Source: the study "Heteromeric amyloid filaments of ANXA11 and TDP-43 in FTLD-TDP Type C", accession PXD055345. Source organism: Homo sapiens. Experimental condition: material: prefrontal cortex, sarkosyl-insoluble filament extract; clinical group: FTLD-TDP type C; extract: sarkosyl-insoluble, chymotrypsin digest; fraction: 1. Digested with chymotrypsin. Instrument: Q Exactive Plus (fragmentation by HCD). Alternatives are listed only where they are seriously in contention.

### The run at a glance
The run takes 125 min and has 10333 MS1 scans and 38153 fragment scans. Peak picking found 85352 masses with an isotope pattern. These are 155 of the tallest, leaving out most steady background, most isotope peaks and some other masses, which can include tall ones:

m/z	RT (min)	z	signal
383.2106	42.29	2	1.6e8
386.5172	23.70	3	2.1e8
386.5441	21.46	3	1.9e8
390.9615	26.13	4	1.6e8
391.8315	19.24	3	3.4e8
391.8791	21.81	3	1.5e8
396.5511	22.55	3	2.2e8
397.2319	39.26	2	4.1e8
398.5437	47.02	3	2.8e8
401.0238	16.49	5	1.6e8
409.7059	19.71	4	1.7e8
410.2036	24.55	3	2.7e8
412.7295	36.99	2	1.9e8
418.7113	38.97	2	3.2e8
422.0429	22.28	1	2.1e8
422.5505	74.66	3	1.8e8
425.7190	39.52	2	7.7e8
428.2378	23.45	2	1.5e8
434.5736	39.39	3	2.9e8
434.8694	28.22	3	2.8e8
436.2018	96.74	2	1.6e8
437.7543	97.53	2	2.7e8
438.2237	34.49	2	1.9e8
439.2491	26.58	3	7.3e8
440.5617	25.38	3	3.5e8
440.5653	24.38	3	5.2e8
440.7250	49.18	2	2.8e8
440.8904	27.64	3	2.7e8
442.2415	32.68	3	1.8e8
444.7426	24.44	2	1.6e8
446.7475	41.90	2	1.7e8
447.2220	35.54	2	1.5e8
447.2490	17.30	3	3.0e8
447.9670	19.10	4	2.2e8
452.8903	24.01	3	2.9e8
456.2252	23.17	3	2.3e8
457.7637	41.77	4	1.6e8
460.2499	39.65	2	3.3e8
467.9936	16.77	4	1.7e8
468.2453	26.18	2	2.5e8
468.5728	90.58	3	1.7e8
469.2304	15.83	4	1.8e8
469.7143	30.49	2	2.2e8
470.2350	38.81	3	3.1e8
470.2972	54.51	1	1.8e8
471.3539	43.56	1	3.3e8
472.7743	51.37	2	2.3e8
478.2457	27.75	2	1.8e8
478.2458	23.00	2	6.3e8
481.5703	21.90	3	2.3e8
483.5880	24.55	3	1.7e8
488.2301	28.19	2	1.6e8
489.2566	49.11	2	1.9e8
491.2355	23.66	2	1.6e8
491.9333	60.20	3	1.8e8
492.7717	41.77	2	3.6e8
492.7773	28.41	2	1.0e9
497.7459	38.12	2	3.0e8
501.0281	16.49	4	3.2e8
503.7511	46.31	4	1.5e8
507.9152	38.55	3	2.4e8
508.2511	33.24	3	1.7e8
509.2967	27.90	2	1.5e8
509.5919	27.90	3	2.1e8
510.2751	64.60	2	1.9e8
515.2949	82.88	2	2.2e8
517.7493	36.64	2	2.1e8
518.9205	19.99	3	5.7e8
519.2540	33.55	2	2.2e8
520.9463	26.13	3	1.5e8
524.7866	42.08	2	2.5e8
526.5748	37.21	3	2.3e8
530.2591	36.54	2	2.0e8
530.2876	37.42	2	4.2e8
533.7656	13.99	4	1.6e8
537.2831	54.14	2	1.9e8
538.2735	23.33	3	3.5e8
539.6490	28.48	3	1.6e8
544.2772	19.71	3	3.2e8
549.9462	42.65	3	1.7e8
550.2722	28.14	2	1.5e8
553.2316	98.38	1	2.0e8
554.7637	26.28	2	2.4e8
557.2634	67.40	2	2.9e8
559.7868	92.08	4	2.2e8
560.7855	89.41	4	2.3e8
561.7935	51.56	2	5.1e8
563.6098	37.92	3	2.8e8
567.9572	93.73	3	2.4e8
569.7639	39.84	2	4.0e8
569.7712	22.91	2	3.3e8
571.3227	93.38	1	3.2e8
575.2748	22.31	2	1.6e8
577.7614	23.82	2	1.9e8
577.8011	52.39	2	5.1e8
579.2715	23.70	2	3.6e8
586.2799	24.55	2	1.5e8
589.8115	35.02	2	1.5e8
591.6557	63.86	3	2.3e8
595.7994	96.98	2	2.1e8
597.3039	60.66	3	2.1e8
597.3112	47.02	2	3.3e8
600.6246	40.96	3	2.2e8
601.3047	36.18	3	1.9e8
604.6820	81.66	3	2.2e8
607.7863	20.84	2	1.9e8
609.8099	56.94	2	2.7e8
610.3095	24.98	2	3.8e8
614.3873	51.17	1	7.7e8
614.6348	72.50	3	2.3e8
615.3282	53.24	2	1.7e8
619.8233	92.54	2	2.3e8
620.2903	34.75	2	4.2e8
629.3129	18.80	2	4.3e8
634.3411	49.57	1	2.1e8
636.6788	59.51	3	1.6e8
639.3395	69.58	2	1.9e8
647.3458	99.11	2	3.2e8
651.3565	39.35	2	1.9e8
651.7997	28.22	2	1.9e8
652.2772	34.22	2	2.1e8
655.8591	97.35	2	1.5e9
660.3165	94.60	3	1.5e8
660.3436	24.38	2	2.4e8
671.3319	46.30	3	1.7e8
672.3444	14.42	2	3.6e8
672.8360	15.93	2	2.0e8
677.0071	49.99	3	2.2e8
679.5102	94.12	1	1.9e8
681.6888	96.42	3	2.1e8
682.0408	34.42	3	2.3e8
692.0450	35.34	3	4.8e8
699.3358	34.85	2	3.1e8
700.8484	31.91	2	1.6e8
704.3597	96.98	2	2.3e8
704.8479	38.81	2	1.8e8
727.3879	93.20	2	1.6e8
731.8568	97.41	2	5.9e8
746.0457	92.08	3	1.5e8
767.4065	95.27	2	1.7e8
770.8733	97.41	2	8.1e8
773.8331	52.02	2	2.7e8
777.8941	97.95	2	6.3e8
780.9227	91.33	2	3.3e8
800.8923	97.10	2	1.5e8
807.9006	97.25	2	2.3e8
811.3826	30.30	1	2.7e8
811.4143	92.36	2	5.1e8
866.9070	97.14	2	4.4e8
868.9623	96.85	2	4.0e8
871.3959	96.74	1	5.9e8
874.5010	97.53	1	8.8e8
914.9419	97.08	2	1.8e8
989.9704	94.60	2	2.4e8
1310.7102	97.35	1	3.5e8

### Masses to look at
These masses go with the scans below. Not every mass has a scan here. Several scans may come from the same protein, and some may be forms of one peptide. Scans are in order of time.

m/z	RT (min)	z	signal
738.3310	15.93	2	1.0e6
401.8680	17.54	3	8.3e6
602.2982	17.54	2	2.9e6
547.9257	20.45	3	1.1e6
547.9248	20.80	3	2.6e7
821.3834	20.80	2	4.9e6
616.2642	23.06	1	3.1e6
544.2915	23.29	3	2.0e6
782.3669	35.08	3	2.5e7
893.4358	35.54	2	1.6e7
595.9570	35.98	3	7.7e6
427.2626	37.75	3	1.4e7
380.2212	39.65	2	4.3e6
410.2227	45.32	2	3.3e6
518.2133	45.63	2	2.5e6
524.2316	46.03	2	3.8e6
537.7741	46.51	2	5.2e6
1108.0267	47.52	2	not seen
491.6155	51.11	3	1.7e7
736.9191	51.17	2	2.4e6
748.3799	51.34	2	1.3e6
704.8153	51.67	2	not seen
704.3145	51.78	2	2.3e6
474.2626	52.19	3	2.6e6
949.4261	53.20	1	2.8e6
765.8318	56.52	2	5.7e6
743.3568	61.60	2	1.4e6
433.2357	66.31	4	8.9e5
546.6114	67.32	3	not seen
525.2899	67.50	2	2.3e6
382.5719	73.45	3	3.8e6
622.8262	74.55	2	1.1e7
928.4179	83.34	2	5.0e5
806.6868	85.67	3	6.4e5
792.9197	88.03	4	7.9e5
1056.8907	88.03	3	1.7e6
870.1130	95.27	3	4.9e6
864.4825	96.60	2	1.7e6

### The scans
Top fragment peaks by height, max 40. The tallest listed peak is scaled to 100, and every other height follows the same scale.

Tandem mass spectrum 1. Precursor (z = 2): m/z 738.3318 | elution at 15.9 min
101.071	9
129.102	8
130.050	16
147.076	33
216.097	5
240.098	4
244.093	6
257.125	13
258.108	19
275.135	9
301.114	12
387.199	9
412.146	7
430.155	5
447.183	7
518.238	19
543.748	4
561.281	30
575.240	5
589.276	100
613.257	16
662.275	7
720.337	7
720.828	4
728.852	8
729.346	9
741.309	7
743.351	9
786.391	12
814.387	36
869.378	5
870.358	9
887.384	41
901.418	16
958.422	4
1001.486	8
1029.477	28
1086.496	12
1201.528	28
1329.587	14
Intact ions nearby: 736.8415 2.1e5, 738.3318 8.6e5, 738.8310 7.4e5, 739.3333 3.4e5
Peak annotations: 101.071 is immonium Q; 130.050 is y1-NH3; 147.076 is y1; 216.097 is internal SQ; 244.093 is internal DQ; 257.125 is y2-H2O; 258.108 is y2-NH3; 275.135 is y2; 301.114 is internal QGD; 387.199 is b3; 430.155 is y4-NH3; 447.183 is y4; 518.238 is b4; 543.748 is b11^2; 561.281 is a5; 575.240 is y5; 589.276 is b5; 662.275 is y6; 743.351 is b7; 786.391 is a8; 814.387 is b8; 869.378 is y9-H2O; 870.358 is y9-NH3; 887.384 is y9; 901.418 is b9; 958.422 is y10; 1001.486 is a10; 1029.477 is b10; 1086.496 is b11; 1201.528 is b12; 1329.587 is b13
Candidates:
1) RTEMAPGASQGDQQ (prob. 0.99)

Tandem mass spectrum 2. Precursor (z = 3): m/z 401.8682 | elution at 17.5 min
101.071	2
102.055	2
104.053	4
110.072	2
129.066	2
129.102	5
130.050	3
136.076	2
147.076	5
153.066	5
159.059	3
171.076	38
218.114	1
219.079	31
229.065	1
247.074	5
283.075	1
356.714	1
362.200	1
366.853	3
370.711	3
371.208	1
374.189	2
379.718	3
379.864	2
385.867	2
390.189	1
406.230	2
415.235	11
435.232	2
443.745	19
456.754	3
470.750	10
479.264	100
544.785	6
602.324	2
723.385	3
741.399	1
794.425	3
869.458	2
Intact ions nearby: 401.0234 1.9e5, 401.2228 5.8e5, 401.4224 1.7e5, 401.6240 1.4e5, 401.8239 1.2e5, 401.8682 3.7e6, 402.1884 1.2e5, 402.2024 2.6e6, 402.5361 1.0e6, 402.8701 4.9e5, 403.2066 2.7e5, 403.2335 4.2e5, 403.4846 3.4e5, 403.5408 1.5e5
Peak annotations: 101.071 is immonium Q; 102.055 is immonium E; 104.053 is immonium M; 129.066 is y1-H2O; 130.050 is y1-NH3; 147.076 is y1; 218.114 is y2; 219.079 is a2; 229.065 is b2-H2O; 247.074 is b2; 370.711 is y6-H2O^2; 379.718 is y6^2; 406.230 is y7-H2O^2; 415.235 is y7^2; 435.232 is y8-NH3^2; 443.745 is y8^2; 470.750 is y9-NH3^2; 479.264 is y9^2; 544.785 is y10^2; 602.324 is y5; 741.399 is y6-NH3; 869.458 is y8-NH3
Candidates:
1) DMAGARVREAQ (prob. 0.99)

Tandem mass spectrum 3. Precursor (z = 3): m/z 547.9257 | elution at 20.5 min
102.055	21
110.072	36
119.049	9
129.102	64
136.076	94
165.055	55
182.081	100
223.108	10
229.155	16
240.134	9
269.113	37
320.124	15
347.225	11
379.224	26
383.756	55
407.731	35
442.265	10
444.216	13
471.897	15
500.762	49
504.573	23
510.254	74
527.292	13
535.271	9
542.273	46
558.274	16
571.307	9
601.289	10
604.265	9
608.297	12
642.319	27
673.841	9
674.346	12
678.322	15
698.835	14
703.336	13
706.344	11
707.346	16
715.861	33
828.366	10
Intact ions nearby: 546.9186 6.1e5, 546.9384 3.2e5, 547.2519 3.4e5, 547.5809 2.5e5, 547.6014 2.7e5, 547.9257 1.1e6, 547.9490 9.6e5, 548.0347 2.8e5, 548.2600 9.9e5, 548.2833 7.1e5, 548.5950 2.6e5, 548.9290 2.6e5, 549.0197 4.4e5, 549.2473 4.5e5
Peak annotations: 102.055 is immonium E; 136.076 is immonium Y; 182.081 is y1; 269.113 is y2; 442.265 is b4; 571.307 is b5; 608.297 is b12^2; 678.322 is b14-H2O^2
Candidates:
1) KAEIEEKGSDGAASSY (prob. 0.90)

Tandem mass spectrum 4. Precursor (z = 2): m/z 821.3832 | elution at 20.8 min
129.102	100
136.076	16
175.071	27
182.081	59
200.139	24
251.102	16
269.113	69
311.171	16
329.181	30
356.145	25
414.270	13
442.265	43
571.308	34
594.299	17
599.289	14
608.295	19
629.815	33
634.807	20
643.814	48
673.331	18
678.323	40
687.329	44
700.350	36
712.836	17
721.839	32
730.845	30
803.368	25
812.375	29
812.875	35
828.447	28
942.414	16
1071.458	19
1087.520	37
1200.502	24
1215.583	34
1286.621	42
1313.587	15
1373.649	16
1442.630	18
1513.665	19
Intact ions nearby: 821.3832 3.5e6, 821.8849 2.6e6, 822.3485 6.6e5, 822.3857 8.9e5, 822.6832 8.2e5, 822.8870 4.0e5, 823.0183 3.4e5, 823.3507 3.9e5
Same neutral mass as scan 3, at another charge and at about the same time. Recurring here: that scan's b4, b5, b12^2, y1 and y2.
Peak annotations: 136.076 is immonium Y; 175.071 is internal SS; 182.081 is y1; 200.139 is b2; 251.102 is y2-H2O; 269.113 is y2; 311.171 is b3-H2O; 329.181 is b3; 356.145 is y3; 414.270 is a4; 442.265 is b4; 571.308 is b5; 599.289 is b12-H2O^2; 608.295 is b12^2; 634.807 is b13-H2O^2; 643.814 is b13^2; 678.323 is b14-H2O^2; 687.329 is b14^2; 700.350 is b6; 721.839 is b15-H2O^2; 730.845 is b15^2; 812.375 is precursor-H2O^2; 812.875 is precursor-NH3^2; 828.447 is b7; 942.414 is y10; 1071.458 is y11; 1087.520 is b10; 1200.502 is y12; 1215.583 is b12; 1286.621 is b13; 1313.587 is y13; 1373.649 is b14; 1442.630 is y14; 1513.665 is y15
Candidates:
1) KAEIEEKGSDGAASSY (prob. 0.99)

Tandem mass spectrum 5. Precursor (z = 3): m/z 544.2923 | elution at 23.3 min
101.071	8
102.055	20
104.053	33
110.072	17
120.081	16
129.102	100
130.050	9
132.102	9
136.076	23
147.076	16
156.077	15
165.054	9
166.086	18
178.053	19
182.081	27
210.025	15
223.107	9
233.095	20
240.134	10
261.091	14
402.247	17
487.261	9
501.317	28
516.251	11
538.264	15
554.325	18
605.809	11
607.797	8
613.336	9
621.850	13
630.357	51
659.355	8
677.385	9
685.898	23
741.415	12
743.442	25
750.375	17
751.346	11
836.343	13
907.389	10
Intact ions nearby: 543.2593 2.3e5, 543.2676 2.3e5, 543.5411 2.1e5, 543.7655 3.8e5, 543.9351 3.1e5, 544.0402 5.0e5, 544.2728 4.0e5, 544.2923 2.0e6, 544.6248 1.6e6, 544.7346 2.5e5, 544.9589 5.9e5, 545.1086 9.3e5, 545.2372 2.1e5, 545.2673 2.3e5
Peak annotations: 101.071 is immonium Q; 102.055 is immonium E; 104.053 is immonium M; 130.050 is y1-NH3; 147.076 is y1; 233.095 is a2; 261.091 is b2; 402.247 is y3; 501.317 is y4; 613.336 is y5-NH3; 621.850 is y10^2; 630.357 is y5; 677.385 is y11-NH3^2; 685.898 is y11^2; 741.415 is y12-H2O^2; 743.442 is y6
Candidates:
1) MEKKNQELEVVRQ (prob. 0.99)

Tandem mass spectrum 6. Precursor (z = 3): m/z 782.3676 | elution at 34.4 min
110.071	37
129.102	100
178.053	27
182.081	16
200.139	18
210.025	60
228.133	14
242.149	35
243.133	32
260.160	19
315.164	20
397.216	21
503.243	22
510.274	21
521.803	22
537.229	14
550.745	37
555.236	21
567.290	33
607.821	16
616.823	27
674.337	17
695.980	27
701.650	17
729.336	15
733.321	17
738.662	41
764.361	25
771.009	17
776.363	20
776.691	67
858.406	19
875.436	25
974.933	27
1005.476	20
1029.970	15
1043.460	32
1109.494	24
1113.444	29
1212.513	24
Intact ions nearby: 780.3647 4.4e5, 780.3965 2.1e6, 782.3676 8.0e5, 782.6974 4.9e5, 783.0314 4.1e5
Peak annotations: 110.071 is immonium H; 200.139 is b2; 242.149 is y2-H2O; 243.133 is y2-NH3; 260.160 is y2; 315.164 is b3; 397.216 is y3; 503.243 is b8^2; 567.290 is b9^2; 607.821 is b10-H2O^2; 616.823 is b10^2; 674.337 is b11^2; 776.363 is precursor-H2O^3; 776.691 is precursor-NH3^3; 858.406 is b7; 974.933 is b16^2; 1005.476 is b8; 1043.460 is b17^2; 1113.444 is y9; 1212.513 is y10
Candidates:
1) KADKDYHFKVDNDENEHQL (prob. 0.99)

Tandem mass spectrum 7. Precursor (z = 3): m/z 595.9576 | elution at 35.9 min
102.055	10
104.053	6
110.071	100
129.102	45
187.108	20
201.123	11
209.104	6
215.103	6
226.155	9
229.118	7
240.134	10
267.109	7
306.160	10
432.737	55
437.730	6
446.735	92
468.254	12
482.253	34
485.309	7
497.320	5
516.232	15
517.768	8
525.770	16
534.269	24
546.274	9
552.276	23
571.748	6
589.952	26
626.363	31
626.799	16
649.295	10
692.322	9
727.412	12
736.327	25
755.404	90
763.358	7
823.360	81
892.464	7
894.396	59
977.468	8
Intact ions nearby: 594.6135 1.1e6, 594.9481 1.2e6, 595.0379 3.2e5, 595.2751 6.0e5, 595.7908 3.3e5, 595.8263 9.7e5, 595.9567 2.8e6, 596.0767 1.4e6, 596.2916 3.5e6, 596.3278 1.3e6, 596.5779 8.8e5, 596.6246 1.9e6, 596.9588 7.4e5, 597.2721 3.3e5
Peak annotations: 102.055 is immonium E; 104.053 is immonium M; 110.071 is immonium H; 187.108 is internal DV-CO; 201.123 is internal VE-CO; 209.104 is internal HA; 215.103 is internal DV; 229.118 is internal VE; 267.109 is internal EH; 306.160 is y2; 437.730 is b7-H2O^2; 446.735 is b7^2; 482.253 is b8^2; 497.320 is b4; 516.232 is y9^2; 525.770 is b9^2; 534.269 is y4; 571.748 is y10-H2O^2; 589.952 is precursor-H2O^3; 626.363 is b5; 626.799 is b11^2; 649.295 is y5; 727.412 is a6; 736.327 is y6; 755.404 is b6; 823.360 is y7; 892.464 is b7; 894.396 is y8
Candidates:
1) IRNIEEHASSDVERM (prob. 0.99)

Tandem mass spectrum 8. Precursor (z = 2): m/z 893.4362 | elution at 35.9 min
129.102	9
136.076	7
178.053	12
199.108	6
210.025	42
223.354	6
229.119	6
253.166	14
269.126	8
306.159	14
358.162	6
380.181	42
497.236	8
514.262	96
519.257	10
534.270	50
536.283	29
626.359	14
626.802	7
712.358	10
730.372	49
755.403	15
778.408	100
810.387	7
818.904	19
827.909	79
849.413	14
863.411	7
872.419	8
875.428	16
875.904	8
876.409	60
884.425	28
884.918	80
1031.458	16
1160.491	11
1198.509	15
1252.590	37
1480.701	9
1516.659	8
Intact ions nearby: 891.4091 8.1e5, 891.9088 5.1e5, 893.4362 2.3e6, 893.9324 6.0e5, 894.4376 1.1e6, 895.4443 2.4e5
Same neutral mass as scan 7, at another charge and at about the same time. Shared peaks include scan 7's b5, b6, b11^2, y2 and y4.
Peak annotations: 253.166 is b2-NH3; 306.159 is y2; 534.270 is y4; 626.359 is b5; 626.802 is b11^2; 755.403 is b6; 810.387 is b14-NH3^2; 818.904 is b14^2; 875.428 is b7-NH3; 884.425 is precursor-H2O^2; 884.918 is precursor-NH3^2; 1031.458 is y9; 1160.491 is y10; 1252.590 is b11; 1480.701 is b13; 1516.659 is y13
Candidates:
1) IRNIEEHASSDVERM (prob. 0.90)

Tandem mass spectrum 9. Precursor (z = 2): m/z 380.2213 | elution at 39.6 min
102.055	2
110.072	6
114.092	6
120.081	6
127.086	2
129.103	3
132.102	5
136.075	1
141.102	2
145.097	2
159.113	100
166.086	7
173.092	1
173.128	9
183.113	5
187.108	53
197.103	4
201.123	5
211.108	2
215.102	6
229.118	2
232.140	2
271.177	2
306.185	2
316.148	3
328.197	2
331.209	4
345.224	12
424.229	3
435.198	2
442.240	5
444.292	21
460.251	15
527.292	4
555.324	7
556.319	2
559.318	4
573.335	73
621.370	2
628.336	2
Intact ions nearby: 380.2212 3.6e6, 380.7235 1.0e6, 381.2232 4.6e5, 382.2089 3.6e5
Peak annotations: 102.055 is immonium E; 114.092 is y1-H2O; 132.102 is y1; 159.113 is a2; 187.108 is b2; 201.123 is internal VE-CO; 211.108 is internal VE-H2O; 229.118 is internal VE; 271.177 is y2-NH3; 316.148 is b3; 328.197 is y3-NH3; 345.224 is y3; 442.240 is internal EVGR; 444.292 is y4; 555.324 is y5-H2O; 573.335 is y5; 628.336 is b6
Candidates:
1) SVEVGRL (prob. 0.95)

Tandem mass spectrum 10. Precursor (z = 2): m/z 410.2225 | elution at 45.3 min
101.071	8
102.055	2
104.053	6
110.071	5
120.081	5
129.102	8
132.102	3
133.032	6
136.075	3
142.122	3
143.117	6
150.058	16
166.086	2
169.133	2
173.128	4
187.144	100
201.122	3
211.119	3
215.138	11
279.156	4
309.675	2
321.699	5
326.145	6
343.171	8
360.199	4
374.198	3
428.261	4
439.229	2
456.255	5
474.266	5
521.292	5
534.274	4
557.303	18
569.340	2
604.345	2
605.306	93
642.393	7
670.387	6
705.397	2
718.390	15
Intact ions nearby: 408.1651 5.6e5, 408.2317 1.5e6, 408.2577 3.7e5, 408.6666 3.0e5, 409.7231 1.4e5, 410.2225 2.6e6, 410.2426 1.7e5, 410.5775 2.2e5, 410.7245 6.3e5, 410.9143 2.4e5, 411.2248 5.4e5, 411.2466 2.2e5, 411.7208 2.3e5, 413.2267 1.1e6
Peak annotations: 104.053 is immonium M; 150.058 is y1; 187.144 is a2; 215.138 is b2; 279.156 is b5^2; 343.171 is internal ARD; 456.255 is internal LARD; 534.274 is y4; 557.303 is b5; 605.306 is y5; 642.393 is a6; 670.387 is b6; 718.390 is y6
Candidates:
1) TLARDIM (prob. 0.95)

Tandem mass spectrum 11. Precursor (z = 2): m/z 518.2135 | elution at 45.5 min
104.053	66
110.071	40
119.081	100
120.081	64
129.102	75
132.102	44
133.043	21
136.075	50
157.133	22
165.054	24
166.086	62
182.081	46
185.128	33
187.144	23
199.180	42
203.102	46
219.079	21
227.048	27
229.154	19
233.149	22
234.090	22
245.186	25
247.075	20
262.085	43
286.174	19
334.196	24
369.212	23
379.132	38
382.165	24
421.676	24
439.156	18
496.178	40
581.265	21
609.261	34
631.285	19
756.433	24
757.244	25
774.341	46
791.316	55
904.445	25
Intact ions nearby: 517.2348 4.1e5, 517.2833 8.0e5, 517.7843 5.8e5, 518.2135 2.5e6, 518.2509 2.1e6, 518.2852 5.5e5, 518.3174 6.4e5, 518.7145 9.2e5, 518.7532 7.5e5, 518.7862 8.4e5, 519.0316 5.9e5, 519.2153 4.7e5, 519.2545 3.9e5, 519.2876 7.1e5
Peak annotations: 110.071 is immonium H; 120.081 is immonium F; 133.043 is immonium C(cam); 166.086 is y1; 234.090 is a2; 262.085 is b2; 379.132 is b7^2; 439.156 is internal DEGH; 774.341 is y7
Candidates:
1) TC[Carbamidomethyl]DEGHGIF (prob. 0.90)

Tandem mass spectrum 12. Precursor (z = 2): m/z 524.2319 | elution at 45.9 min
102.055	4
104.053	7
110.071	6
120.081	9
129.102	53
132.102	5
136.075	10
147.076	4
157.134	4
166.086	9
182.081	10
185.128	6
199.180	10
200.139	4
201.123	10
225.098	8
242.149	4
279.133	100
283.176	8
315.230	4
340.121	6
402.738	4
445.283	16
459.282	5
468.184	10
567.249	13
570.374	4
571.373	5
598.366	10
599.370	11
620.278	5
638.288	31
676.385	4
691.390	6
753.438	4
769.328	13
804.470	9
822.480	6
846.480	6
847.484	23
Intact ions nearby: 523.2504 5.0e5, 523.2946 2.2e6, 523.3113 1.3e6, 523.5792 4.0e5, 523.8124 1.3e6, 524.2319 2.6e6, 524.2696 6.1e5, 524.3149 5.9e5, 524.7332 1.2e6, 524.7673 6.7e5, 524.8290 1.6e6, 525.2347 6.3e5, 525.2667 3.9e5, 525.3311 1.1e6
Peak annotations: 104.053 is immonium M; 110.071 is immonium H; 136.075 is immonium Y; 182.081 is y1; 225.098 is b2; 279.133 is y2; 340.121 is b3; 468.184 is b4; 567.249 is b5; 620.278 is b6-H2O; 638.288 is b6; 769.328 is b7
Candidates:
1) SHDQVAMPY (prob. 0.99)

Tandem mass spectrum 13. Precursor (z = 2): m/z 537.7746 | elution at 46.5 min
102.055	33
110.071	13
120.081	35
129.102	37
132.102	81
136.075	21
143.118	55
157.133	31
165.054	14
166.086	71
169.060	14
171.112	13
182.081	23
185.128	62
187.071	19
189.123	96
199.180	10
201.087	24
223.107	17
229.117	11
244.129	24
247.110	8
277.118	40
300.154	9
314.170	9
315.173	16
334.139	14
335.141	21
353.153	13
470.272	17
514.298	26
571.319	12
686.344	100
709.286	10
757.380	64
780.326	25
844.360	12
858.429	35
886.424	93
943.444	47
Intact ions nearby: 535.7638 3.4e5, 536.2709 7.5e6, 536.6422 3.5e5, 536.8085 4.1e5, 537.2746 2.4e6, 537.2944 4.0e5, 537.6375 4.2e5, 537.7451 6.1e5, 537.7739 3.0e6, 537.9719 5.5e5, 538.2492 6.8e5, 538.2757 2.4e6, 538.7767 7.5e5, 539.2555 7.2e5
Peak annotations: 102.055 is immonium E; 132.102 is y1; 171.112 is y2-H2O; 187.071 is internal DA; 189.123 is y2; 201.087 is internal AE; 300.154 is y3-H2O; 314.170 is internal AEI; 470.272 is b4; 571.319 is b5; 686.344 is b6; 757.380 is b7; 858.429 is a8; 886.424 is b8; 943.444 is b9
Candidates:
1) RAEITDAEGL (prob. 0.99)

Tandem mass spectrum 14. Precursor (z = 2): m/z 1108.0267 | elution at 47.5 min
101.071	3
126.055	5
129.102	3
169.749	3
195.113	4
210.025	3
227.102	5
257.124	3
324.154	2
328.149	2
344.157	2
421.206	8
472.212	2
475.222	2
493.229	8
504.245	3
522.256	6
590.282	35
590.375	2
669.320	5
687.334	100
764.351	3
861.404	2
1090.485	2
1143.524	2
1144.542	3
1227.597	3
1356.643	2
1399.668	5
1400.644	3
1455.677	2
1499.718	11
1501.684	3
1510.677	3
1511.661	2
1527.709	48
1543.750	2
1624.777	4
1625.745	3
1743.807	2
Peak annotations: 101.071 is immonium Q; 195.113 is internal PP; 227.102 is internal PE; 257.124 is internal QQ; 324.154 is internal PPE; 328.149 is internal PET; 344.157 is b3; 421.206 is internal PPPE; 472.212 is b4; 475.222 is y4-H2O; 493.229 is y4; 522.256 is internal PPPET; 590.282 is y5; 669.320 is y6-H2O; 687.334 is y6; 764.351 is b13^2; 861.404 is b15^2; 1143.524 is b10; 1227.597 is y10; 1356.643 is y11; 1399.668 is b12; 1499.718 is a13; 1510.677 is b13-NH3; 1527.709 is b13; 1624.777 is b14
Candidates:
1) TNQQEASVERQQQPPPETF at M+1 (prob. 0.99)

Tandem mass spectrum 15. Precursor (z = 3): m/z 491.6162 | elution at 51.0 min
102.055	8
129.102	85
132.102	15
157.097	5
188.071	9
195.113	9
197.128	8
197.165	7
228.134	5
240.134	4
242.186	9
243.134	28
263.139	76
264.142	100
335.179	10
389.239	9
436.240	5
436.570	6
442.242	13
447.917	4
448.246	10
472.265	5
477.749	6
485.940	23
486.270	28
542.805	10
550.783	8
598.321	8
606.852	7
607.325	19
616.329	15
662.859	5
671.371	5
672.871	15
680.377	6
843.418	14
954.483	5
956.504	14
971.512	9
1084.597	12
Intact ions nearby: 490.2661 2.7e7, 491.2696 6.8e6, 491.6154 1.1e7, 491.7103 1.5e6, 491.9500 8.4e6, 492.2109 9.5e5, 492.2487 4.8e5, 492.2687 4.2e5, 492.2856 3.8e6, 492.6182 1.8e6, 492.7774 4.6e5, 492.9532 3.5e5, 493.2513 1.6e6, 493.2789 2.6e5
Peak annotations: 102.055 is immonium E; 132.102 is y1; 242.186 is b2; 243.134 is y2-H2O; 389.239 is y3; 477.749 is b8-NH3^2; 485.940 is precursor-NH3^3; 486.270 is internal RETV; 542.805 is b9^2; 606.852 is b10^2; 607.325 is y10-H2O^2; 616.329 is y10^2; 662.859 is b11-NH3^2; 671.371 is b11^2; 672.871 is y11^2; 954.483 is b8-NH3; 971.512 is b8; 1084.597 is b9
Candidates:
1) KLEDRETVIKEL (prob. 0.99)

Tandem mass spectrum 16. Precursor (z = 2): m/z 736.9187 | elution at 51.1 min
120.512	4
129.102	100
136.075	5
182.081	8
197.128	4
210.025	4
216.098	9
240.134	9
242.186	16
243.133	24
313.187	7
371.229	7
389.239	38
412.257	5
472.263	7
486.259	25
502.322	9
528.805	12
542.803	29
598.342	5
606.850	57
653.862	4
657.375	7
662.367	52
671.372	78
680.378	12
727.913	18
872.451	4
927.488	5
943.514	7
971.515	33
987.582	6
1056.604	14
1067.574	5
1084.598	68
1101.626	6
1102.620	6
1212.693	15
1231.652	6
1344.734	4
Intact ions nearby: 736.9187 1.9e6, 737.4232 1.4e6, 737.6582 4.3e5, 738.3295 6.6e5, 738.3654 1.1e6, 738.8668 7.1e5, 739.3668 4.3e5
Same neutral mass as scan 15, at another charge and at about the same time. The peaks in common include scan 15's b2, b8, b9, b9^2, b10^2, b11^2 and y3.
Peak annotations: 242.186 is b2; 243.133 is y2-H2O; 371.229 is b3; 389.239 is y3; 486.259 is b4; 502.322 is y4; 542.803 is b9^2; 598.342 is b10-NH3^2; 606.850 is b10^2; 662.367 is b11-H2O^2; 671.372 is b11^2; 727.913 is precursor-H2O^2; 872.451 is b7; 943.514 is a8; 971.515 is b8; 987.582 is y8; 1056.604 is a9; 1067.574 is b9-NH3; 1084.598 is b9; 1212.693 is b10; 1231.652 is y10; 1344.734 is y11
Candidates:
1) KLEDRETVIKEL (prob. 0.99)

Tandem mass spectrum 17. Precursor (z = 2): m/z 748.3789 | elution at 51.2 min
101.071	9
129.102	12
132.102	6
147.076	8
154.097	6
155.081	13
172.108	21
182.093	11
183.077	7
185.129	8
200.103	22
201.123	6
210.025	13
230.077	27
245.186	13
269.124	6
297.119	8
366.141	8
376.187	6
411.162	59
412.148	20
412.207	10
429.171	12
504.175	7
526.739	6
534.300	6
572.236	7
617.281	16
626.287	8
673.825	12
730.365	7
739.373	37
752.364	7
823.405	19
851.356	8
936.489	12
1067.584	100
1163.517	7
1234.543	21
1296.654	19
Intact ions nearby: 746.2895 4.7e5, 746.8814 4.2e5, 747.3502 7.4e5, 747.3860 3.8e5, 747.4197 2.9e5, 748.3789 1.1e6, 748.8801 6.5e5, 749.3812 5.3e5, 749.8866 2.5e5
Peak annotations: 101.071 is a1; 132.102 is y1; 155.081 is internal PG; 172.108 is a2; 182.093 is b2-H2O; 183.077 is b2-NH3; 185.129 is internal AL; 200.103 is b2; 230.077 is internal GGD; 245.186 is y2; 297.119 is b4-NH3; 411.162 is b5-H2O; 412.148 is b5-NH3; 429.171 is b5; 526.739 is b11^2; 534.300 is y10^2; 617.281 is b13-H2O^2; 626.287 is b13^2; 673.825 is b14-H2O^2; 739.373 is precursor-H2O^2; 851.356 is b9-NH3; 1067.584 is y10; 1163.517 is b12-NH3; 1234.543 is b13-NH3; 1296.654 is y13
Candidates:
1) QAGGDPGERPSQALL (prob. 0.90)

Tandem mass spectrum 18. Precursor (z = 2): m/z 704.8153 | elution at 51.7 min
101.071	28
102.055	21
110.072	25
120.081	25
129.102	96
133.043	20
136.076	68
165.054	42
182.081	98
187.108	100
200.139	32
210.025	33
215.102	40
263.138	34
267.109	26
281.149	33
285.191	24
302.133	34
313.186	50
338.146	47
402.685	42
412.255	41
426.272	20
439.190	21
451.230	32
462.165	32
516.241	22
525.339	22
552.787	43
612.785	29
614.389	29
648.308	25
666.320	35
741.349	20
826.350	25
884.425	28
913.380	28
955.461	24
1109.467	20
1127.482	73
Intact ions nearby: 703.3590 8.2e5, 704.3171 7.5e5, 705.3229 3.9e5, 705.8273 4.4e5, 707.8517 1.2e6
Peak annotations: 101.071 is immonium Q; 102.055 is a1; 110.072 is immonium H; 133.043 is immonium C(cam); 136.076 is immonium Y; 182.081 is y1; 263.138 is y2-H2O; 267.109 is b2; 281.149 is y2; 302.133 is internal SVD; 338.146 is b3; 451.230 is b4; 462.165 is internal C[Carbamidomethyl]SVD; 648.308 is b6-H2O; 666.320 is b6; 826.350 is b7; 913.380 is b8; 1109.467 is b10-H2O; 1127.482 is b10
Candidates:
1) EHALSQC[Carbamidomethyl]SVDVY at M+1 (prob. 0.99)

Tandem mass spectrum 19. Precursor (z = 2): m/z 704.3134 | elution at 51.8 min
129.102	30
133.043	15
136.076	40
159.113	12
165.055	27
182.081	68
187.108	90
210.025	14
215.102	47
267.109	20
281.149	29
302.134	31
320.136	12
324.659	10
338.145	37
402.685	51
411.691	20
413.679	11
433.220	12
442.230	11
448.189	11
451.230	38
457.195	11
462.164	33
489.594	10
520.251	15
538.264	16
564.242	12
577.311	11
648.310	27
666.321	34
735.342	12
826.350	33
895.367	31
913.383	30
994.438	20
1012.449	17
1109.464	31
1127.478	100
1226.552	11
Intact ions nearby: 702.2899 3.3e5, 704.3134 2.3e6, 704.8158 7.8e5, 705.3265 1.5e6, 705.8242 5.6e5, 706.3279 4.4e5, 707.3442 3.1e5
Peak annotations: 133.043 is immonium C(cam); 136.076 is immonium Y; 159.113 is internal SV-CO; 182.081 is y1; 187.108 is internal SV; 215.102 is internal VD; 267.109 is b2; 281.149 is y2; 302.134 is internal SVD; 320.136 is b3-H2O; 324.659 is b6-H2O^2; 338.145 is b3; 413.679 is b7^2; 433.220 is b4-H2O; 448.189 is b8-H2O^2; 451.230 is b4; 457.195 is b8^2; 462.164 is internal C[Carbamidomethyl]SVD; 520.251 is b5-H2O; 538.264 is b5; 564.242 is b10^2; 648.310 is b6-H2O; 666.321 is b6; 826.350 is b7; 895.367 is b8-H2O; 913.383 is b8; 994.438 is b9-H2O; 1012.449 is b9; 1109.464 is b10-H2O; 1127.478 is b10; 1226.552 is b11
Candidates:
1) EHALSQC[Carbamidomethyl]SVDVY (prob. 0.99)

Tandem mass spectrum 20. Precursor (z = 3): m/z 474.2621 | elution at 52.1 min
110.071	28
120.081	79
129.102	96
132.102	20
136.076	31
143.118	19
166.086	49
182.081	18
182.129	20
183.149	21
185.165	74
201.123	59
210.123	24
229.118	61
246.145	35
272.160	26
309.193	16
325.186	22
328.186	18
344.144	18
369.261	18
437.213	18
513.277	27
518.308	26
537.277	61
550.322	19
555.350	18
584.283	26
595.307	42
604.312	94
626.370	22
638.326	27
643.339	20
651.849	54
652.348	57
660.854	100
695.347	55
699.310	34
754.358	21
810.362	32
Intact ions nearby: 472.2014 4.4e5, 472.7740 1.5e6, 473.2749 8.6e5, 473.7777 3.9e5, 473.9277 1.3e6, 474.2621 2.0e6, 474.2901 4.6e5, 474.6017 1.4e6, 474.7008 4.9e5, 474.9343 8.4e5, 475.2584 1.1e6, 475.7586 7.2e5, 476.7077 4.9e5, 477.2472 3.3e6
Peak annotations: 120.081 is immonium F; 166.086 is y1; 185.165 is a2; 369.261 is b3; 513.277 is internal RIQD; 537.277 is y5; 595.307 is y11-H2O^2; 604.312 is y11^2; 638.326 is y6; 651.849 is y12-H2O^2; 652.348 is y12-NH3^2; 660.854 is y12^2; 695.347 is y7
Candidates:
1) VIRIQDGTGRSAF at M+1 (prob. 0.99)

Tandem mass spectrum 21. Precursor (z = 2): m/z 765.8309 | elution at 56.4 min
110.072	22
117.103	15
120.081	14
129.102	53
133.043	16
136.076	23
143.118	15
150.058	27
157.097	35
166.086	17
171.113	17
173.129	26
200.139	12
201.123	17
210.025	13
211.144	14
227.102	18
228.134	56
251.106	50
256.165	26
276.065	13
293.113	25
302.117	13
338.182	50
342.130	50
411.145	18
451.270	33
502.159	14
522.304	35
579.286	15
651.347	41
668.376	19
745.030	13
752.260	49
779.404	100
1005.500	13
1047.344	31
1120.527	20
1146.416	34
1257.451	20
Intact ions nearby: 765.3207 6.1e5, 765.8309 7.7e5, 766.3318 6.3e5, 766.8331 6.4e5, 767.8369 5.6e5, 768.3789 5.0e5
Peak annotations: 110.072 is immonium H; 133.043 is immonium C(cam); 150.058 is y1; 173.129 is a2; 201.123 is b2; 227.102 is internal PE; 251.106 is y2; 276.065 is internal DC[Carbamidomethyl]; 338.182 is b3; 342.130 is internal PED; 451.270 is b4; 502.159 is internal PEDC[Carbamidomethyl]; 522.304 is b5; 651.347 is b6; 752.260 is y6; 779.404 is b7; 1005.500 is b9; 1120.527 is b10
Candidates:
1) SIHLAEQPEDC[Carbamidomethyl]TM (prob. 0.99)

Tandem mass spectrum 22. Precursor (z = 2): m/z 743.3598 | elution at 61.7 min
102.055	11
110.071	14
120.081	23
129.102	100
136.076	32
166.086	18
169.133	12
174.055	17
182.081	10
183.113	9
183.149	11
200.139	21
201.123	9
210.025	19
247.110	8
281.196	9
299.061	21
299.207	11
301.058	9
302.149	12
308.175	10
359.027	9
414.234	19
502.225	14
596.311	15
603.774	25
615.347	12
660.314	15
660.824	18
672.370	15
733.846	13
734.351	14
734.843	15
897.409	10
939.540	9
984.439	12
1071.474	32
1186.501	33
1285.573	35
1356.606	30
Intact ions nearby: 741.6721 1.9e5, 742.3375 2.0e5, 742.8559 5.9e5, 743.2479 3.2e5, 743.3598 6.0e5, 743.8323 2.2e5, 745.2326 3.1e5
Peak annotations: no assignments
Candidates: no confident match

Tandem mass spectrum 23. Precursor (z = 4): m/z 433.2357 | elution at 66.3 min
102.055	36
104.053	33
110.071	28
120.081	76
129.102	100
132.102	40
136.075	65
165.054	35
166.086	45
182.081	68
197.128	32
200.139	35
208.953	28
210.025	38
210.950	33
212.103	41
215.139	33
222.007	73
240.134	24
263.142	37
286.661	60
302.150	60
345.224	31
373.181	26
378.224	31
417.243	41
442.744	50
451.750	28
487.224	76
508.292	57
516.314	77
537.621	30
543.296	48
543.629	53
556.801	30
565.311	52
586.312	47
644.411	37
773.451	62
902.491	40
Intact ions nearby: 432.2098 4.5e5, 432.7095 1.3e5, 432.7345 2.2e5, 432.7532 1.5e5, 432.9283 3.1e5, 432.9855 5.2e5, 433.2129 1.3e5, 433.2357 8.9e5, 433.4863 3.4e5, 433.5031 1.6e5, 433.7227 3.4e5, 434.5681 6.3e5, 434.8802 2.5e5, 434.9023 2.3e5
Peak annotations: 102.055 is immonium E; 132.102 is y1; 373.181 is b3; 378.224 is y6-H2O^2; 417.243 is y3; 442.744 is y7-H2O^2; 451.750 is y7^2; 487.224 is b4; 508.292 is y8^2; 516.314 is y4; 543.296 is y13^3; 543.629 is y13^3 isotope; 556.801 is y9-NH3^2; 565.311 is y9^2; 644.411 is y5; 773.451 is y6; 902.491 is y7
Candidates:
1) TDRNLNLEEKVREL at M+1 (prob. 0.99)

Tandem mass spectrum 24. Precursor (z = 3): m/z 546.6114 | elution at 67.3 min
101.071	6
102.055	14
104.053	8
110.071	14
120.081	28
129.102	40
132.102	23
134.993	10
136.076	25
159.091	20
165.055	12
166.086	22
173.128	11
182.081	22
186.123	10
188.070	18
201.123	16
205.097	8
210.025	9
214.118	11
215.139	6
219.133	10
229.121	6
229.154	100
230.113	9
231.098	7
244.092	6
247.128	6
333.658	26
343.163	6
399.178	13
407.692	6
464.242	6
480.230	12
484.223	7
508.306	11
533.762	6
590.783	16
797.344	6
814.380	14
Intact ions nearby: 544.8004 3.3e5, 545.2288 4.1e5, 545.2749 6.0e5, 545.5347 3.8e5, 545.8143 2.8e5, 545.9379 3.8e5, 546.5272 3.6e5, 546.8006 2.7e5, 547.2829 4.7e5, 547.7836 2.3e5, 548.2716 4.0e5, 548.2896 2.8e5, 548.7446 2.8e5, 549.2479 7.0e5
Peak annotations: 101.071 is immonium Q; 102.055 is immonium E; 110.071 is immonium H; 132.102 is y1; 229.154 is y2; 343.163 is internal NVE; 484.223 is b8^2; 533.762 is b9^2; 590.783 is b10^2
Candidates:
1) HKDQLDETVNVEPL at M+1 (prob. 0.90)

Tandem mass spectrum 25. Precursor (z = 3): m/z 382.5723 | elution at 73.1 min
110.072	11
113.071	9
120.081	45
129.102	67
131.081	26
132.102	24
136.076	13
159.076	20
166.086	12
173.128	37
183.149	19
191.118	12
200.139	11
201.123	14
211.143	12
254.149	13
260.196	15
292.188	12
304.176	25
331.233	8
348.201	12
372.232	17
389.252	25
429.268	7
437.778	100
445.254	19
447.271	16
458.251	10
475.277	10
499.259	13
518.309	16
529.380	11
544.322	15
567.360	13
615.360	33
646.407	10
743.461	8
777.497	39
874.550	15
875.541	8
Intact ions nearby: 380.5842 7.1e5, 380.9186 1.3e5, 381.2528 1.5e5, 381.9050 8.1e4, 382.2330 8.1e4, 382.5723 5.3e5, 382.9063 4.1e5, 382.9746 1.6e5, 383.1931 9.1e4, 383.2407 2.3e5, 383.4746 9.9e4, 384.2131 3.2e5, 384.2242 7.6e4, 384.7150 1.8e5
Peak annotations: 110.072 is immonium H; 131.081 is a2; 132.102 is y1; 159.076 is b2; 254.149 is b3-H2O; 260.196 is y2; 292.188 is y8^3; 331.233 is y3; 348.201 is internal PLH; 389.252 is y7^2; 429.268 is y8-NH3^2; 437.778 is y8^2; 445.254 is internal PPLH; 447.271 is internal PLHV; 518.309 is internal PLHVA; 544.322 is internal PPLHV; 567.360 is y5; 615.360 is internal PPLHVA; 646.407 is internal PLHVAK; 777.497 is y7; 874.550 is y8
Candidates:
1) ASLPPLHVAKL (prob. 0.99)

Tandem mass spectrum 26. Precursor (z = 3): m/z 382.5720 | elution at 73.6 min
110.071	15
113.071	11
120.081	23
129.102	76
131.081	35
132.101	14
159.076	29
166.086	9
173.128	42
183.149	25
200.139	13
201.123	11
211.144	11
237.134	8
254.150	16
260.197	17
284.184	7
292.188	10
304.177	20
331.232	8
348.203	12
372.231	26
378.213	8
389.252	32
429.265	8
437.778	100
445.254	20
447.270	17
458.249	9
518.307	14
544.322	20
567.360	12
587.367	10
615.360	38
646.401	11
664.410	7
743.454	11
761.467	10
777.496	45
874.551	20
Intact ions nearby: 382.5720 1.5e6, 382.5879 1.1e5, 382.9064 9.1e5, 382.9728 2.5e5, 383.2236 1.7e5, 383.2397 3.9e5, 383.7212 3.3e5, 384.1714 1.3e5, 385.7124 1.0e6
Same precursor as scan 25. Recurring here: that scan's y2, y3, y5, y7, y7^2, y8, y8^2 and y8^3.
Peak annotations: 110.071 is immonium H; 131.081 is a2; 132.101 is y1; 159.076 is b2; 173.128 is internal SL-CO; 183.149 is internal LP-CO; 200.139 is internal AK; 201.123 is internal SL; 211.144 is internal LP; 237.134 is internal HV; 254.150 is b3-H2O; 260.197 is y2; 284.184 is y5^2; 292.188 is y8^3; 331.232 is y3; 348.203 is internal PLH; 389.252 is y7^2; 429.265 is y8-NH3^2; 437.778 is y8^2; 445.254 is internal PPLH; 447.270 is internal PLHV; 518.307 is internal PLHVA; 544.322 is internal PPLHV; 567.360 is y5; 615.360 is internal PPLHVA; 646.401 is internal PLHVAK; 777.496 is y7; 874.551 is y8
Candidates:
1) ASLPPLHVAKL (prob. 0.99)

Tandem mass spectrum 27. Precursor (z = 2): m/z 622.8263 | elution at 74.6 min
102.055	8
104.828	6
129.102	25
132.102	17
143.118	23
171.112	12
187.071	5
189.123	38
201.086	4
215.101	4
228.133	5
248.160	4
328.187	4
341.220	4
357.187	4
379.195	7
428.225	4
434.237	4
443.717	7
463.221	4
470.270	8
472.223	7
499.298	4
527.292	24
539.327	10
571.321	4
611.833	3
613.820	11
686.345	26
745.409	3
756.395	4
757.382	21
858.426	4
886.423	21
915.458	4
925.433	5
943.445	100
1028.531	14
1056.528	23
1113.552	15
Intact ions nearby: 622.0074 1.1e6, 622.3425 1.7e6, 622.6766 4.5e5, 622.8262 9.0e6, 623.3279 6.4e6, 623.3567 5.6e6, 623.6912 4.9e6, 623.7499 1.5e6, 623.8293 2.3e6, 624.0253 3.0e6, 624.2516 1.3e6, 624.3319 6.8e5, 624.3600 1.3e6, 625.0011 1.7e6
Against scan 13, the neutral mass is about 170.10 Da heavier. Shared peaks include that scan's b4, b5, b6, b7, b8, b9, y1 and y2.
Peak annotations: 102.055 is immonium E; 132.102 is y1; 171.112 is y2-H2O; 187.071 is internal DA; 189.123 is y2; 201.086 is internal AE; 228.133 is internal GLG; 341.220 is y4-H2O; 357.187 is b3; 379.195 is b7^2; 443.717 is b8^2; 463.221 is b9-H2O^2; 470.270 is b4; 472.223 is b9^2; 571.321 is b5; 613.820 is precursor-H2O^2; 686.345 is b6; 757.382 is b7; 858.426 is a8; 886.423 is b8; 925.433 is b9-H2O; 943.445 is b9; 1028.531 is a10; 1056.528 is b10; 1113.552 is b11
Candidates:
1) RAEITDAEGLGL (prob. 0.99)

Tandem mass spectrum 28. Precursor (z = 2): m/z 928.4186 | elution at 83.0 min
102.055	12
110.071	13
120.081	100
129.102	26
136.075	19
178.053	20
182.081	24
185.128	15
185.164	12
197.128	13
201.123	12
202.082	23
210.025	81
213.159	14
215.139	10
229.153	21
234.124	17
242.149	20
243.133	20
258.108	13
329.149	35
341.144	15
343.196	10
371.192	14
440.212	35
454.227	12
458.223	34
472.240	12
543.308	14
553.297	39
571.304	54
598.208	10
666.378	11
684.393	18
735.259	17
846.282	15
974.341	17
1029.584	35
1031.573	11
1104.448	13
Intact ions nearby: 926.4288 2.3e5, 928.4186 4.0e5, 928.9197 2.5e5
Peak annotations: 102.055 is immonium E; 120.081 is immonium F; 136.075 is immonium Y; 182.081 is y1; 185.128 is b2; 185.164 is internal VI-CO; 201.123 is internal TV; 213.159 is internal VI; 242.149 is b3; 258.108 is internal AGE; 329.149 is y2; 343.196 is a4; 371.192 is b4; 454.227 is b5-H2O; 472.240 is b5; 543.308 is a6; 553.297 is b6-H2O; 571.304 is b6; 598.208 is y5-NH3; 666.378 is b7-H2O; 684.393 is b7
Candidates:
1) IAGETVIQQGDEGDNFY (prob. 0.99)

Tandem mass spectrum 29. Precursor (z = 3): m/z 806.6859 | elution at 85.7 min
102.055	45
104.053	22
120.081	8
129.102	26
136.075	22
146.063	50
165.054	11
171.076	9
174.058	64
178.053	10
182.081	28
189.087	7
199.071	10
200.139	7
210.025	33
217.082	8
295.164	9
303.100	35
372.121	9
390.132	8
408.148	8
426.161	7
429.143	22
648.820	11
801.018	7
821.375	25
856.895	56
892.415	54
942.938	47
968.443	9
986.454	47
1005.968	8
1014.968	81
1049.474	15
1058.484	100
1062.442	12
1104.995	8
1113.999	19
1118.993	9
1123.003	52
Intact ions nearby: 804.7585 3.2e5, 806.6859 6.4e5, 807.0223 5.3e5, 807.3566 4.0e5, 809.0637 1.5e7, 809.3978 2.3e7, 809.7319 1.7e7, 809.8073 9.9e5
Peak annotations: 102.055 is immonium E; 104.053 is immonium M; 136.075 is immonium Y; 146.063 is a1; 171.076 is internal ST-H2O; 174.058 is b1; 182.081 is y1; 189.087 is internal ST; 199.071 is internal ES-H2O; 217.082 is internal ES; 295.164 is y2; 303.100 is b2; 372.121 is b3-H2O; 390.132 is b3; 429.143 is b4-H2O; 648.820 is y10^2; 801.018 is precursor-NH3^3; 821.375 is y13^2; 856.895 is y14^2; 892.415 is y15^2; 942.938 is y16^2; 986.454 is y17^2; 1005.968 is y18-H2O^2; 1014.968 is y18^2; 1049.474 is y19-H2O^2; 1058.484 is y19^2; 1062.442 is b19^2; 1113.999 is y20-H2O^2; 1118.993 is b20^2; 1123.003 is y20^2
Candidates:
1) [Acetyl]-MESGSTAASEEARSLREC[Carbamidomethyl]ELY (prob. 0.99)

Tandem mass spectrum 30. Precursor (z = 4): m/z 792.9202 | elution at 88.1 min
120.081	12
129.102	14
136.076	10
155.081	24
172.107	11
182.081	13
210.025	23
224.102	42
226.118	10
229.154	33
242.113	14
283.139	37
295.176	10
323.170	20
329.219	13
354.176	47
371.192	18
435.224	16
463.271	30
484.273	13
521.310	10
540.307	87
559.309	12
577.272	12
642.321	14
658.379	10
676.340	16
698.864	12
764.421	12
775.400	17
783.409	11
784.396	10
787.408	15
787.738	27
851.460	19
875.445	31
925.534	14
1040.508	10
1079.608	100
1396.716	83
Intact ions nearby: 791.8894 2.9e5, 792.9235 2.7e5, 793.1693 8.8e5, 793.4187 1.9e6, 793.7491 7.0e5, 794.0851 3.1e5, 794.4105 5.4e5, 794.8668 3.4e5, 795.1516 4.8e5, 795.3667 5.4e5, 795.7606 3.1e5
Peak annotations: 155.081 is internal PG; 224.102 is internal PGS-H2O; 226.118 is b3-H2O; 229.154 is y2; 242.113 is internal PGS; 283.139 is internal PGQ; 354.176 is internal PGQA; 371.192 is internal IAGE; 463.271 is y9^2; 521.310 is internal PGPGLV; 540.307 is y11^2; 559.309 is y5; 642.321 is b13^2; 658.379 is y6; 698.864 is b14^2; 875.445 is b18^2; 925.534 is y9; 1079.608 is y11; 1396.716 is b14
Candidates:
1) VSGIAGEEQQRGAIPGQAPGSVPGPGLVKDSPL (prob. 0.90)

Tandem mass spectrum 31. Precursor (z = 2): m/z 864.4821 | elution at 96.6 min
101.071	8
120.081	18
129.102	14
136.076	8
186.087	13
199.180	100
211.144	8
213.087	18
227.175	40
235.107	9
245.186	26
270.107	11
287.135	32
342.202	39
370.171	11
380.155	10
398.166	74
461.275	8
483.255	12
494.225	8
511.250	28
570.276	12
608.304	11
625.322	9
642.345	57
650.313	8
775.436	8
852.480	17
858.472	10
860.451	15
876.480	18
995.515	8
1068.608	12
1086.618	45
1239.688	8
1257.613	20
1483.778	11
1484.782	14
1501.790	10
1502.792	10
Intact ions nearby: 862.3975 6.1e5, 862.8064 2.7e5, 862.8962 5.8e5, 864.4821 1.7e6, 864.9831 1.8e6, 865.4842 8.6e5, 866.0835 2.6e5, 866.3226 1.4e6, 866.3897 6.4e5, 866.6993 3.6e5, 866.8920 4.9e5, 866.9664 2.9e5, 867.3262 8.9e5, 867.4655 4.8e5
Peak annotations: 101.071 is immonium Q; 120.081 is immonium F; 186.087 is internal GQ; 199.180 is a2; 211.144 is internal PL; 213.087 is internal PD; 227.175 is b2; 245.186 is y2; 270.107 is internal PDG; 342.202 is b3; 398.166 is internal PDGQ; 511.250 is internal PDGQI; 608.304 is internal PLPDGQ; 625.322 is y6-NH3; 642.345 is y6; 775.436 is b7; 852.480 is y8; 858.472 is b8-H2O; 876.480 is b8; 1068.608 is b10-H2O; 1086.618 is b10; 1239.688 is y12; 1483.778 is b14; 1484.782 is b14 isotope; 1501.790 is y14; 1502.792 is y14 isotope
Candidates:
1) LIDFGKTTPLPDGQIL (prob. 0.90)

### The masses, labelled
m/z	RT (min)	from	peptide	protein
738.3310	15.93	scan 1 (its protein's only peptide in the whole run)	RTEMAPGASQGDQQ	CMTM5 (rests on one peptide)
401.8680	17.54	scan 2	DMAGARVREAQ	DCTN1
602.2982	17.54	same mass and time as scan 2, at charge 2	DMAGARVREAQ	DCTN1
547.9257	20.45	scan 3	KAEIEEKGSDGAASSY	DCTN1
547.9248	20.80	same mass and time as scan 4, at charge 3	KAEIEEKGSDGAASSY	DCTN1
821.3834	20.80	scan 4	KAEIEEKGSDGAASSY	DCTN1
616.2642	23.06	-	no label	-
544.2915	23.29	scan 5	MEKKNQELEVVRQ	DCTN1
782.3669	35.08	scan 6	KADKDYHFKVDNDENEHQL	NPM1
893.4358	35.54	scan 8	IRNIEEHASSDVERM	RAB8B
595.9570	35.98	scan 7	IRNIEEHASSDVERM	RAB8B
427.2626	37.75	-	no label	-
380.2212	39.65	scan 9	SVEVGRL	DCTN1 (or a close relative)
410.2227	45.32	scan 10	TLARDIM	RAB8B
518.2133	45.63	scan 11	TC[Carbamidomethyl]DEGHGIF	DCTN1
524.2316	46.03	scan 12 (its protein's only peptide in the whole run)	SHDQVAMPY	JAGN1 (rests on one peptide)
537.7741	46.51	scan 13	RAEITDAEGL	DCTN1
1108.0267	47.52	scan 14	TNQQEASVERQQQPPPETF at M+1	DCTN1
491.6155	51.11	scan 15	KLEDRETVIKEL	DCTN1
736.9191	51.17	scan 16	KLEDRETVIKEL	DCTN1
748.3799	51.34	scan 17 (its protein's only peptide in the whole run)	QAGGDPGERPSQALL	EPHB6 (rests on one peptide)
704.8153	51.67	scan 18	EHALSQC[Carbamidomethyl]SVDVY at M+1	DCTN1
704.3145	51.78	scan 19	EHALSQC[Carbamidomethyl]SVDVY	DCTN1
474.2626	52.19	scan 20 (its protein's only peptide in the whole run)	VIRIQDGTGRSAF at M+1	NECAP1 (rests on one peptide)
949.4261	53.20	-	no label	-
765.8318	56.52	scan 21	SIHLAEQPEDC[Carbamidomethyl]TM	DCTN1
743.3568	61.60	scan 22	no label	-
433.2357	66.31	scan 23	TDRNLNLEEKVREL at M+1	DCTN1
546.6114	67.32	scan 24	HKDQLDETVNVEPL at M+1	DCTN1
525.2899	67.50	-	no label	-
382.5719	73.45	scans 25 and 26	ASLPPLHVAKL	DCTN1
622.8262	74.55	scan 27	RAEITDAEGLGL	DCTN1
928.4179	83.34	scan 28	IAGETVIQQGDEGDNFY	PRKAR1A
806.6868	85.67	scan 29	[Acetyl]-MESGSTAASEEARSLREC[Carbamidomethyl]ELY	PRKAR1A
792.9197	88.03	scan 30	VSGIAGEEQQRGAIPGQAPGSVPGPGLVKDSPL	DCTN1
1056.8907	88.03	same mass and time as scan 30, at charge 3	VSGIAGEEQQRGAIPGQAPGSVPGPGLVKDSPL	DCTN1
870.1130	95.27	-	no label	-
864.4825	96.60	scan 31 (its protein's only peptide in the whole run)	LIDFGKTTPLPDGQIL	ITPKA (rests on one peptide)

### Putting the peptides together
- Scans 2, 3, 4, 5, 9, 11, 13, 14, 15, 16, 18, 19, 21, 23, 24, 25, 26, 27 and 30: 15 peptides of Dynactin subunit 1 (DCTN1, Q14203). These scans cover residues 80-88, 343-358, 395-407, 444-457, 490-500, 535-553, 671-682, 707-720, 732-744, 761-767, 932-955, 1060-1092 and 1124-1134 of its 1278 residues. 1 of the peptides could also come from a close relative.
- Scans 7, 8 and 10: 2 peptides of Ras-related protein Rab-8B (RAB8B, Q92930). These scans cover residues 103-117 and 164-170 of its 207 residues.
- Scans 28 and 29: 2 peptides of cAMP-dependent protein kinase type I-alpha regulatory subunit (PRKAR1A, P10644). These scans cover residues 1-21 and 159-175 of its 381 residues.